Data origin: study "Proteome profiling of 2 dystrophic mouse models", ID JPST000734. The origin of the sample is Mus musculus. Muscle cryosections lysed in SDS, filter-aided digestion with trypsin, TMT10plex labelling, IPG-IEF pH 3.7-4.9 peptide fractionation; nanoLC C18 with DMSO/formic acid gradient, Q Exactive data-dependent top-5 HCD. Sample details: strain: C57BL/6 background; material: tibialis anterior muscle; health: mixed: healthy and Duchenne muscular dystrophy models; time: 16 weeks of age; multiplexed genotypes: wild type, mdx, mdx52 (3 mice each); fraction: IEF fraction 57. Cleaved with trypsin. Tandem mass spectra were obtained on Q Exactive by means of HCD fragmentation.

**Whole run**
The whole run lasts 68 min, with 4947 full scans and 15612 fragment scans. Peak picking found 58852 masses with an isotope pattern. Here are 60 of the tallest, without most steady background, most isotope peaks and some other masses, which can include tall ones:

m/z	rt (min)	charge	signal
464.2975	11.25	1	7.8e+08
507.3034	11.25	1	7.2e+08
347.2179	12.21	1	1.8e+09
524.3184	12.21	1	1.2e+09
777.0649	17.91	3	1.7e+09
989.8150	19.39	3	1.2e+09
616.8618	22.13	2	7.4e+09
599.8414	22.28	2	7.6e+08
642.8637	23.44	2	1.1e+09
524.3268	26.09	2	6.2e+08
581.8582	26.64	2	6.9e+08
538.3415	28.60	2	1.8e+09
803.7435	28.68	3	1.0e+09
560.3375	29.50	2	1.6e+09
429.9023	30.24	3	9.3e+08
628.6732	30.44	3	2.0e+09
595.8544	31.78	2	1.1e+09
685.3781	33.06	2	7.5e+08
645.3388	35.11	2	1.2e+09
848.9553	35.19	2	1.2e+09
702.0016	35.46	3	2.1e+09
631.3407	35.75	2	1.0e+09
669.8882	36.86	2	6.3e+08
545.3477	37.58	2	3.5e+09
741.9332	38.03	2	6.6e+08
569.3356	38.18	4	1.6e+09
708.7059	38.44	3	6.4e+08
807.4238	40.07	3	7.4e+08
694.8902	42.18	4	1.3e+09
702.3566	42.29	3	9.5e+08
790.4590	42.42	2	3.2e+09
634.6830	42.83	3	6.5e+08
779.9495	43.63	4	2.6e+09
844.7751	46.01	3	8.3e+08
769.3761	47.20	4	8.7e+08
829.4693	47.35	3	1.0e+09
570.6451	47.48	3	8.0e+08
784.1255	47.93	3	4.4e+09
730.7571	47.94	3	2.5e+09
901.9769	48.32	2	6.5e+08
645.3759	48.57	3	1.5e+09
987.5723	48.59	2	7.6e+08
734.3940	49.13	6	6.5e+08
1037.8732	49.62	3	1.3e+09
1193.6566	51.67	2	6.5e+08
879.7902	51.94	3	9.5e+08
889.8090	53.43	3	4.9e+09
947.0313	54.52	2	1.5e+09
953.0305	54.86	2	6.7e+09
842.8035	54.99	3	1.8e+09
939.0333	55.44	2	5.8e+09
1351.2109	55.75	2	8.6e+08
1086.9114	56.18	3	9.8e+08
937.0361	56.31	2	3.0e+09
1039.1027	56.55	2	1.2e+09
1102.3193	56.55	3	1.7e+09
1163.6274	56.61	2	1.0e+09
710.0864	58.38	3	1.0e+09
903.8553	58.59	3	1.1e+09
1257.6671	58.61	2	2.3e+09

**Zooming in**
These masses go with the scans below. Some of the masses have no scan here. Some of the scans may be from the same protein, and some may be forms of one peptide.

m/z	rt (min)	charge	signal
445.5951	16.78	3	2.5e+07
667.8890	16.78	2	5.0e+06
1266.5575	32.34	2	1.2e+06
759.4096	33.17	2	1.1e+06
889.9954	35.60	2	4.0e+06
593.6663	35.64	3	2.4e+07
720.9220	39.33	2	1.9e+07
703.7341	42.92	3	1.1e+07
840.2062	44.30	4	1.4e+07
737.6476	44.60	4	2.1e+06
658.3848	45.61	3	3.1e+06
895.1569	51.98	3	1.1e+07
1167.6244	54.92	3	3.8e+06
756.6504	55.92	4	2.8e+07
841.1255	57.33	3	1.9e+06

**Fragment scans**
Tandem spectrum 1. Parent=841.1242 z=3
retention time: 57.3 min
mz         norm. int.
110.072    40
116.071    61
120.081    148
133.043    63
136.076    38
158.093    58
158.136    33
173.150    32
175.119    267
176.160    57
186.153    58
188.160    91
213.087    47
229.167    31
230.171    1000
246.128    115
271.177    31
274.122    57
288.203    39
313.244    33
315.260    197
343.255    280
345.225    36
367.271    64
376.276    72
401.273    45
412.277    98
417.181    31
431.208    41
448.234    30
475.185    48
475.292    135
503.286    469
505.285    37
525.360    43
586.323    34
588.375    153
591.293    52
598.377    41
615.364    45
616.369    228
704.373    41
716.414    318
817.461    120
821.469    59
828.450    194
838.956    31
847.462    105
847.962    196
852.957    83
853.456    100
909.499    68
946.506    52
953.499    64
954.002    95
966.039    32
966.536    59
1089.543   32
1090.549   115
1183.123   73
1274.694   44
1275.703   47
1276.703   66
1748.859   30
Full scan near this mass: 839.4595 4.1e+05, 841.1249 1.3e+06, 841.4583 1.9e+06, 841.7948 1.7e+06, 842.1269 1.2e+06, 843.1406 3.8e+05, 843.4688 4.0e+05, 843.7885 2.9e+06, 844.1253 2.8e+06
Peaks accounted for: y1 175.119, y2 288.203, y3 448.234, y4 591.293, y5 704.373, y6 817.461, y7 946.506, y9^2+ 716.414, y11^2+ 847.462, y13^2+ 953.499, b1 343.255, b2 503.286, b3 616.369, b5 828.450, b7 1090.549, b10^2+ 852.957, b11^2+ 909.499, b12^2+ 966.039, y1-NH3 158.093, y2-NH3 271.177, y3-NH3 431.208, y11-NH3^2+ 838.956, a1 315.260, a2 475.292, a3 588.375, int(PD) 213.087, int(C[+57.0215]L-CO) 246.128, int(C[+57.0215]L) 274.122, int(LE[+14.0157]C[+57.0215]) 417.181, int(PDFD) 475.185, int(K[+229.1629]QE) 615.364, imm. F 120.081, imm. C(cam) 133.043, tag ion 230.171, y11^2+ M+1 847.962, b10^2+ M+1 853.456, y13^2+ M+1 954.002, b12^2+ M+1 966.536
Peptide call: [+229.1629]-LC[+57.0215]LPDFDK[+229.1629]QELLE[+14.0157]C[+57.0215]IR (prob. 90%)
Protein: Branched-chain-amino-acid aminotransferase, mitochondrial (Bcat2, O35855)

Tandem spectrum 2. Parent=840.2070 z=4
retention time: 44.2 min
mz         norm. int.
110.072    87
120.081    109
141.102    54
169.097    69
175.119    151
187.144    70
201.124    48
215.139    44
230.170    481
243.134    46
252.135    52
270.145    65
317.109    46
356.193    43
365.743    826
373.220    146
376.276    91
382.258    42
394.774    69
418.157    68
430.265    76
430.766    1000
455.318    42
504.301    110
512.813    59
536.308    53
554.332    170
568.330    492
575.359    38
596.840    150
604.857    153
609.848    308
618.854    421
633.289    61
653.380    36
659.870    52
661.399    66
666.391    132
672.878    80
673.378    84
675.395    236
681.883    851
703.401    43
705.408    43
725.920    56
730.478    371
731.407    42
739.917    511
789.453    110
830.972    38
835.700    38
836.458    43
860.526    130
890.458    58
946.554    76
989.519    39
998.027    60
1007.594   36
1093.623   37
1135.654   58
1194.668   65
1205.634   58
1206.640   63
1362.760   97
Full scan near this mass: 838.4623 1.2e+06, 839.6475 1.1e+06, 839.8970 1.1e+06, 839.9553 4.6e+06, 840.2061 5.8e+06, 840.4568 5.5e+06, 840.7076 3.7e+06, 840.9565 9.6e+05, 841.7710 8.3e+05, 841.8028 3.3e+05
Peaks accounted for: y1 175.119, y3 373.220, y4 730.478, y4^2+ 365.743, y6 946.554, y7 1093.623, y8 1194.668, y10 1362.760, y10^2+ 681.883, y14^2+ 890.458, b4 860.526, b4^2+ 430.766, b5 1007.594, b5^2+ 504.301, b6 1135.654, b6^2+ 568.330, b7^2+ 618.854, b8^2+ 675.395, b9^2+ 739.917, b10^2+ 789.453, b14^2+ 998.027, y3-NH3 356.193, y10-H2O^2+ 672.878, b7-H2O^2+ 609.848, b8-H2O^2+ 666.391, b9-NH3^2+ 731.407, b11-H2O^2+ 830.972, b14-NH3^2+ 989.519, precursor-NH3^4+ 835.700, int(PA-CO) 141.102, int(PA) 169.097, int(TL-CO) 187.144, int(VT) 201.124, int(TL) 215.139, int(LE) 243.134, int(PAT-H2O) 252.135, int(PAT) 270.145, int(SND) 317.109, int(TSND) 418.157, int(K[+229.1629]P) 455.318, int(PATFTD) 633.289, imm. F 120.081, tag ion 230.170, y10-H2O^2+ M+1 673.378
Peptide call: [+229.1629]-AK[+229.1629]SDFQTLEVTSNDPATFTDK[+229.1629]PTR as its M+1 isotope (prob. 99%)
Protein: Platelet endothelial cell adhesion molecule (Pecam1, Q08481)

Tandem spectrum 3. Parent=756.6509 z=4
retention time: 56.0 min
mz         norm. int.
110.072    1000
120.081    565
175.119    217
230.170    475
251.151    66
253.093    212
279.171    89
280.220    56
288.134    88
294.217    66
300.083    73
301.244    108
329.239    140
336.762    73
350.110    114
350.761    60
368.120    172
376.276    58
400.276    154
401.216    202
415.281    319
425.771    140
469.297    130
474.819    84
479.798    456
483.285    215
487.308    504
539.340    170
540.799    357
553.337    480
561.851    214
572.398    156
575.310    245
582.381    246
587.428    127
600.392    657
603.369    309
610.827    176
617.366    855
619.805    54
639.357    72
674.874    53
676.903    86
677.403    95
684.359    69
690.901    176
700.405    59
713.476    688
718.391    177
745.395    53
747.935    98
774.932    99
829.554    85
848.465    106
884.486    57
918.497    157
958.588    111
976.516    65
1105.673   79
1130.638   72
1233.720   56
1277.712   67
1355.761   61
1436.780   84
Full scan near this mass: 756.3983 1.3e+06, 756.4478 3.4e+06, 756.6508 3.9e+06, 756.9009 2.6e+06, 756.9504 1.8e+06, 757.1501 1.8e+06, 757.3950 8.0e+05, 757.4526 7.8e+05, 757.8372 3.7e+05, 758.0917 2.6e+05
Peaks accounted for: no assignments
Peptide call: unassigned

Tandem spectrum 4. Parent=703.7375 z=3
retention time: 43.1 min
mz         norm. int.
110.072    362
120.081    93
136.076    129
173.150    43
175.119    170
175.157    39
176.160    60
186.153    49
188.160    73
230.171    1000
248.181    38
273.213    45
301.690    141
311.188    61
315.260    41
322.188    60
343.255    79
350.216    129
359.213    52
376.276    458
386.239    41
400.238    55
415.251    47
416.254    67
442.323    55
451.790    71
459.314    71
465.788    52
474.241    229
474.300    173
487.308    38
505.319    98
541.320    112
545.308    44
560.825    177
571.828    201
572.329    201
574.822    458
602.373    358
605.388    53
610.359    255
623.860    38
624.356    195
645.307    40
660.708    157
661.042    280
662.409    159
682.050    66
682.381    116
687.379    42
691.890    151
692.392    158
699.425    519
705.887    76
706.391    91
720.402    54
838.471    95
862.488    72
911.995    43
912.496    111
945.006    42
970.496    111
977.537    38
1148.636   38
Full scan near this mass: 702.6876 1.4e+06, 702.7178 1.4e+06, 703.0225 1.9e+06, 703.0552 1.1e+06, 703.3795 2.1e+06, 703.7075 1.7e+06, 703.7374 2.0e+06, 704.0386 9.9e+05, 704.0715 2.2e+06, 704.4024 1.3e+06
Peaks accounted for: y1 376.276, y2 505.319, y3 602.373, y3^2+ 301.690, y4 699.425, y4^2+ 350.216, y5 862.488, b1 359.213, b2 474.241, b3^2+ 416.254, b4^2+ 465.788, b5 1148.636, b5^2+ 574.822, b6^2+ 624.356, b7^2+ 705.887, y2-H2O 487.308, imm. Y 136.076, tag ion 230.171, b7^2+ M+1 706.391
Peptide call: [+229.1629]-EDK[+229.1629]VW[+31.9898]VYPPEK[+229.1629] (prob. 90%)
Protein: Hemopexin (Hpx, Q91X72)

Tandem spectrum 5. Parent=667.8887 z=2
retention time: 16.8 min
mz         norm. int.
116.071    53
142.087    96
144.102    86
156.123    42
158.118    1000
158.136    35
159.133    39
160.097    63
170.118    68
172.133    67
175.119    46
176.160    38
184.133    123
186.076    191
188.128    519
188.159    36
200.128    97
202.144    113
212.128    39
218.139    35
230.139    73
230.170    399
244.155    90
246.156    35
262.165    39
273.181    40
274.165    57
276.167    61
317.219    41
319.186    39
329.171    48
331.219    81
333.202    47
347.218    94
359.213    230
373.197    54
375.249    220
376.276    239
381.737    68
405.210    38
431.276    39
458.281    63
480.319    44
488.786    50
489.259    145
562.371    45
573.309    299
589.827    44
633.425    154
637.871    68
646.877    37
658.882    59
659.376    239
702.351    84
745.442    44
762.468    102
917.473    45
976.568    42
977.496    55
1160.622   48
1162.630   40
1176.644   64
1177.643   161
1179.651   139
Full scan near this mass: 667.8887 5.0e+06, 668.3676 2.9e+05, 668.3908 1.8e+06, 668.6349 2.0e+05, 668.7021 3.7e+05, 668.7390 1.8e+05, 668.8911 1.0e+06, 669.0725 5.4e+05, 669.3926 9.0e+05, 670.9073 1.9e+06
Peaks accounted for: y1 376.276, y3 633.425, y4 762.468, y4^2+ 381.737, y6 976.568, y6^2+ 488.786, b1 359.213, b2 458.281, b3 573.309, b4 702.351, y4-NH3 745.442, a1 331.219, precursor-H2O^2+ 658.882, precursor-NH3^2+ 659.376, tag ion 230.170
Peptide call: [+229.1629]-EVDETRK[+229.1629] (prob. 95%)
Protein: Prefoldin subunit 2 (Pfdn2, O70591)

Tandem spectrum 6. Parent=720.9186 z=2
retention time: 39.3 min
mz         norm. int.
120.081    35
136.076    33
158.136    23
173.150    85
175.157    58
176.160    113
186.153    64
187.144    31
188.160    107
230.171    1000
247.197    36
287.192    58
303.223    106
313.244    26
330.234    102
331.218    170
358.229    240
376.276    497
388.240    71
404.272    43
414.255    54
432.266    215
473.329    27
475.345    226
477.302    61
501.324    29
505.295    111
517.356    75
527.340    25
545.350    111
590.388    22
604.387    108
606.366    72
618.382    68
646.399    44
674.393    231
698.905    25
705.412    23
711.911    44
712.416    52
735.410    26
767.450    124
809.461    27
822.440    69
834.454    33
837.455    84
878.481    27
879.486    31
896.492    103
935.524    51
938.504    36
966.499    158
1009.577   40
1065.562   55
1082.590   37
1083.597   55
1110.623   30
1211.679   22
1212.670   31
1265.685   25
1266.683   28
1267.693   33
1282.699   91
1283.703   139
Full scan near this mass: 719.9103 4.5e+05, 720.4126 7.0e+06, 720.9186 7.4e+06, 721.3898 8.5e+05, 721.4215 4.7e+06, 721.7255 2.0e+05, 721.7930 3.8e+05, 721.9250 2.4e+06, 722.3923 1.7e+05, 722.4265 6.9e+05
Peaks accounted for: y1 376.276, y2 475.345, y3 604.387, y4 767.450, y5 896.492, y6 1009.577, y6^2+ 505.295, y7 1110.623, b1 331.218, b2 432.266, b3 545.350, b4 674.393, b5 837.455, b6 966.499, b7 1065.562, y5-H2O 878.481, b2-H2O 414.255, b3-H2O 527.340, a1 303.223, a2 404.272, a3 517.356, a4 646.399, a5 809.461, a6 938.504, precursor-H2O^2+ 711.911, imm. Y 136.076, tag ion 230.171, precursor-H2O^2+ M+1 712.416
Peptide call: [+229.1629]-TTIEYEVK[+229.1629] (prob. 90%)
Protein: Platelet endothelial cell adhesion molecule (Pecam1, Q08481)

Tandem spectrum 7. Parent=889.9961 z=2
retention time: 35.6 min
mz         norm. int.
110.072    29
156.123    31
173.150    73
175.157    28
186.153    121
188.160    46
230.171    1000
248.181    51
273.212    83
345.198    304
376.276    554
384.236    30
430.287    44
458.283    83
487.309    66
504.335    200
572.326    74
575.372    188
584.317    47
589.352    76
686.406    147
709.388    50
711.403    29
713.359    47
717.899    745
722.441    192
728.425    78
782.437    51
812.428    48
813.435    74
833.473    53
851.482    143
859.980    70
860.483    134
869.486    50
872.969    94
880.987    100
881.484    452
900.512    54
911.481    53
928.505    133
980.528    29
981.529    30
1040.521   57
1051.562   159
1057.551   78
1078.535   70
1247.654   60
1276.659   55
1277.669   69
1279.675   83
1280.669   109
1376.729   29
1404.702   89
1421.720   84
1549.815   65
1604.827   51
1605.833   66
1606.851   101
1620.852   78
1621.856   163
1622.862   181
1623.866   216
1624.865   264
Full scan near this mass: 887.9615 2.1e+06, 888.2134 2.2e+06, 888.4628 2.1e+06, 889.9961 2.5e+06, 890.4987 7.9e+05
Peaks accounted for: y1 376.276, y2 504.335, y3 575.372, y4 722.441, y5 851.482, y6 980.528, y7 1051.562, y10^2+ 717.899, b1 345.198, b2 458.283, b3 572.326, b4 728.425, b6 928.505, b7 1057.551, y2-NH3 487.309, y5-H2O 833.473, y10-NH3^2+ 709.388, b4-NH3 711.403, b5-NH3 782.437, b6-NH3 911.481, b7-NH3 1040.521, a2 430.287, a6 900.512, precursor-H2O^2+ 880.987, precursor-NH3^2+ 881.484, int(LNR) 384.236, tag ion 230.171, y6 M+1 981.529
Peptide call: [+229.1629]-DLNRAEEFAQK[+229.1629] (prob. 99%)
Protein: Trans-1,2-dihydrobenzene-1,2-diol dehydrogenase (Dhdh, Q9DBB8)

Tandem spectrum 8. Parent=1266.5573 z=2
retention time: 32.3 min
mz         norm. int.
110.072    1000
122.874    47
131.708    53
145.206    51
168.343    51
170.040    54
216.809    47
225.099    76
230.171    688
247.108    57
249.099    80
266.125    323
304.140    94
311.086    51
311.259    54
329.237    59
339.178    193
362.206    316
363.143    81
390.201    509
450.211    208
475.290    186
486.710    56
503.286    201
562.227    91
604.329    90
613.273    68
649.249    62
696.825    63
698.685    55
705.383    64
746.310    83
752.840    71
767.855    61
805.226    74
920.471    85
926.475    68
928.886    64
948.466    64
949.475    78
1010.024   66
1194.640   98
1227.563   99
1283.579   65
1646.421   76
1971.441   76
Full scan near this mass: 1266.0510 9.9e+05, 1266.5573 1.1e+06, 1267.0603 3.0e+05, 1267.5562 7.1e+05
Peaks accounted for: y4 562.227, y6 746.310, b1 390.201, b2 503.286, b3 604.329, b4 705.383, b6 948.466, b9 1283.579, b11-NH3^2+ 752.840, a1 362.206, a2 475.290, a6 920.471, int(SH) 225.099, int(HQ) 266.125, int(PSHQ) 450.211, int(PSHQY) 613.273, imm. H 110.072, tag ion 230.171, b6 M+1 949.475
Peptide call: [+229.1629]-C[+57.0215]LTTNEYDGHTTYPSHQYD as its M+1 isotope (prob. 99%)
Protein: Flavin reductase (NADPH) (Blvrb, Q923D2)

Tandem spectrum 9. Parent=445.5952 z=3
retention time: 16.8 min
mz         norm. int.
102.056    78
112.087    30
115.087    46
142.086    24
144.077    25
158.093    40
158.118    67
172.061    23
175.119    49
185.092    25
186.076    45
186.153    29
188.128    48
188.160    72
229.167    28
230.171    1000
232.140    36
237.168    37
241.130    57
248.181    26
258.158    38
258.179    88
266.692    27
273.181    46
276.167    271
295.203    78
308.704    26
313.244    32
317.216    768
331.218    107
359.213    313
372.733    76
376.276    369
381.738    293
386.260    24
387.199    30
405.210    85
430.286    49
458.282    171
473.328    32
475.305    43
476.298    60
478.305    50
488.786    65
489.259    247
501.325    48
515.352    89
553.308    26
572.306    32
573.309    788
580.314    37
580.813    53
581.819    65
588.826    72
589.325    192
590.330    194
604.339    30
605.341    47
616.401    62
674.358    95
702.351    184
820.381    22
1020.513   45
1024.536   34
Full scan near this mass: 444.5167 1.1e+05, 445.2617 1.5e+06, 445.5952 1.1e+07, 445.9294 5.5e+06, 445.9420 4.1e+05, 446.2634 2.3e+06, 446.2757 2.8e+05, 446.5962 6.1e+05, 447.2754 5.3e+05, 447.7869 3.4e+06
Same neutral mass as scan 5, in a different charge state and at about the same time. Shared peaks include that scan's b1, b2, b3, b4, y1, y4^2+ and y6^2+.
Peaks accounted for: y1 376.276, y2^2+ 266.692, y3^2+ 317.216, y4^2+ 381.738, y6^2+ 488.786, b1 359.213, b2 458.282, b3 573.309, b4 702.351, y2-NH3 515.352, y2-NH3^2+ 258.179, y3-NH3 616.401, y3-NH3^2+ 308.704, y4-H2O^2+ 372.733, a1 331.218, a2 430.286, a4 674.358, int(TR) 258.158, int(ETR) 387.199, imm. E 102.056, imm. R-NH3 112.087, tag ion 230.171
Peptide call: [+229.1629]-EVDETRK[+229.1629] (prob. 99%)
Protein: Prefoldin subunit 2 (Pfdn2, O70591)

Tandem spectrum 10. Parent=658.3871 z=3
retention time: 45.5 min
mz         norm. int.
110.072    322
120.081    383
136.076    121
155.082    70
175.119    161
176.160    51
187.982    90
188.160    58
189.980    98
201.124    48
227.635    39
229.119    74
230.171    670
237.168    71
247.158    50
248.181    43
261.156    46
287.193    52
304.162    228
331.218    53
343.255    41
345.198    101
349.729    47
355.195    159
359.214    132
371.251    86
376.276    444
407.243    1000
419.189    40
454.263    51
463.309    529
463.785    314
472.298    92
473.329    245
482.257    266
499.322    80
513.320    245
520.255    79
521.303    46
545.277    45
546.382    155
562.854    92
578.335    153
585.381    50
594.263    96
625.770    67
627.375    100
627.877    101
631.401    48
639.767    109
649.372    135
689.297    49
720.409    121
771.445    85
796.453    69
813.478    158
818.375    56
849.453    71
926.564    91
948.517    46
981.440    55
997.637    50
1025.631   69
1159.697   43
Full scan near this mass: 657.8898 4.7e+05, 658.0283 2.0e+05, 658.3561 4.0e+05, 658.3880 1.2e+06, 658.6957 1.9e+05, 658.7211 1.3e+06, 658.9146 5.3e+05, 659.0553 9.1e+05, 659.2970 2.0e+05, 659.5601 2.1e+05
Peaks accounted for: y1 376.276, y2 463.309, y3 578.335, y4 649.372, y5 720.409, y6 849.453, y7 948.517, b4^2+ 349.729, b5 813.478, b5^2+ 407.243, b6 926.564, b6^2+ 463.785, b7 1025.631, b7^2+ 513.320, b8^2+ 562.854, b9^2+ 627.375, b5-NH3 796.453, a7 997.637, int(DL-CO) 201.124, int(DL) 229.119, tag ion 230.171, b9^2+ M+1 627.877
Peptide call: [+229.1629]-RLAQDLVVEAADSK[+229.1629] (prob. 99%)
Protein: Dystonin (Dst, Q91ZU6)

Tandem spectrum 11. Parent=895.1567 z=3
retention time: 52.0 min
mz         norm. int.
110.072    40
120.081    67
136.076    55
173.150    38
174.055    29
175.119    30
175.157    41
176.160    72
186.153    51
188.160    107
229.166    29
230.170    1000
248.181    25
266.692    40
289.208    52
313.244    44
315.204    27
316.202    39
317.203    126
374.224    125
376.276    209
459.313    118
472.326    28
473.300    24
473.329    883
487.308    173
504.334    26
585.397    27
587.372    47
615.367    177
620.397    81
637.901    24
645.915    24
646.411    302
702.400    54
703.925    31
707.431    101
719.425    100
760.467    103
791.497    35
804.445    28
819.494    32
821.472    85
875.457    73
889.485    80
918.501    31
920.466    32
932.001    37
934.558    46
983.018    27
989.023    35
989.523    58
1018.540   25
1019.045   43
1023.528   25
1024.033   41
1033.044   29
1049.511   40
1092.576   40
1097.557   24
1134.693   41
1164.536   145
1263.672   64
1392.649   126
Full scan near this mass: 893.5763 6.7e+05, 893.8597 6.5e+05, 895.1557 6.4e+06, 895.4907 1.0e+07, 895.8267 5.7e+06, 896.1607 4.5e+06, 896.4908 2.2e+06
Peaks accounted for: y1 376.276, y2 473.329, y3 620.397, y4 707.431, y5 821.472, y6 934.558, y7^2+ 646.411, y8^2+ 703.925, y9^2+ 760.467, b1 317.203, b2 374.224, b3 487.308, b4 615.367, b5 702.400, b6 920.466, b7 1049.511, b8 1164.536, b10 1392.649, b11^2+ 875.457, b12^2+ 932.001, b13^2+ 989.023, y5-NH3 804.445, y7-NH3^2+ 637.901, y12-NH3^2+ 983.018, b14-H2O^2+ 1023.528, b14-NH3^2+ 1024.033, b15-NH3^2+ 1097.557, a1 289.208, a3 459.313, a4 587.372, precursor-NH3^3+ 889.485, int(K[+229.1629]LN) 585.397, imm. F 120.081, tag ion 230.170, b13^2+ M+1 989.523
Peptide call: [+229.1629]-SGLQSW[+31.9898]EDIDK[+229.1629]LNSFPK[+229.1629] (prob. 90%)
Protein: Tubulin-specific chaperone cofactor E-like protein (Tbcel, Q8C5W3)

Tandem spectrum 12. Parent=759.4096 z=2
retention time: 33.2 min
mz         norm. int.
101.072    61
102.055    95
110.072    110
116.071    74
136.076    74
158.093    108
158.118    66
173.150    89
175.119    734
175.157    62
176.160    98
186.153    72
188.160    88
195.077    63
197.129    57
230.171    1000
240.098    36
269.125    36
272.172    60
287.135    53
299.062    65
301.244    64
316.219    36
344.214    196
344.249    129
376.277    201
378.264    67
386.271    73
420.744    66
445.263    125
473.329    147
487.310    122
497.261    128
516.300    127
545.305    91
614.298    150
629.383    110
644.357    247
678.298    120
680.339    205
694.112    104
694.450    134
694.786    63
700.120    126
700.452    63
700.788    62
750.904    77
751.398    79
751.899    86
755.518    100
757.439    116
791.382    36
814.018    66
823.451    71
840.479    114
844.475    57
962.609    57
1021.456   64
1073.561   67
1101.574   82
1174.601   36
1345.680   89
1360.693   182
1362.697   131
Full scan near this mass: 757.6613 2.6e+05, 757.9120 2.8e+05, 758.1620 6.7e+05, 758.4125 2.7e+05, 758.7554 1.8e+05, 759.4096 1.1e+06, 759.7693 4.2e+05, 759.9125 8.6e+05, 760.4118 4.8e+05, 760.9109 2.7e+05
Peaks accounted for: y1 175.119, y4 545.305, y9 1073.561, y10 1174.601, b1 344.214, b2 445.263, b3 516.300, b4 644.357, b5 757.439, b6 844.475, b8 1101.574, y1-NH3 158.093, y2-NH3 287.135, a1 316.219, precursor-NH3^2+ 750.904, imm. Q 101.072, imm. E 102.055, tag ion 230.171, precursor-NH3^2+ M+1 751.398, precursor-NH3^2+ M+2 751.899
Peptide call: [+229.1629]-NTAQLSEQLER (prob. 99%)
Protein: Golgin-45 (Blzf1, Q8R2X8)

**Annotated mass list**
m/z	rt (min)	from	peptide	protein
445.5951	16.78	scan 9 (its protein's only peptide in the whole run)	[+229.1629]-EVDETRK[+229.1629]	Pfdn2 (rests on one peptide)
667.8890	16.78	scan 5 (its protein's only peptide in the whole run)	[+229.1629]-EVDETRK[+229.1629]	Pfdn2 (rests on one peptide)
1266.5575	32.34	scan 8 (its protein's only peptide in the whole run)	[+229.1629]-C[+57.0215]LTTNEYDGHTTYPSHQYD as its M+1 isotope	Blvrb (rests on one peptide)
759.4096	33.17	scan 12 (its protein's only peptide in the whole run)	[+229.1629]-NTAQLSEQLER	Blzf1 (rests on one peptide)
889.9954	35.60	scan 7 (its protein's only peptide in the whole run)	[+229.1629]-DLNRAEEFAQK[+229.1629]	Dhdh (rests on one peptide)
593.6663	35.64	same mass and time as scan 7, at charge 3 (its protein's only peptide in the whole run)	[+229.1629]-DLNRAEEFAQK[+229.1629]	Dhdh (rests on one peptide)
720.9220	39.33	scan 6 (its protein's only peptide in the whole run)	[+229.1629]-TTIEYEVK[+229.1629]	Pecam1 (rests on one peptide)
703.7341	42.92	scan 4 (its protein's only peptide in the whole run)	[+229.1629]-EDK[+229.1629]VW[+31.9898]VYPPEK[+229.1629]	Hpx (rests on one peptide)
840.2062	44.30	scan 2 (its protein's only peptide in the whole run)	[+229.1629]-AK[+229.1629]SDFQTLEVTSNDPATFTDK[+229.1629]PTR as its M+1 isotope	Pecam1 (rests on one peptide)
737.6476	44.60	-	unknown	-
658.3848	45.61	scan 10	[+229.1629]-RLAQDLVVEAADSK[+229.1629]	Dst
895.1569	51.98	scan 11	[+229.1629]-SGLQSW[+31.9898]EDIDK[+229.1629]LNSFPK[+229.1629]	Tbcel
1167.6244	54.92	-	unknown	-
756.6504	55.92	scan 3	unknown	-
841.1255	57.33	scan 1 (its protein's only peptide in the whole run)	[+229.1629]-LC[+57.0215]LPDFDK[+229.1629]QELLE[+14.0157]C[+57.0215]IR	Bcat2 (rests on one peptide)

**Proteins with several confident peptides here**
- Scans 2 and 6: 2 peptides of Platelet endothelial cell adhesion molecule (Pecam1, Q08481). These scans cover residues 109-116 and 436-459 of its 727 residues.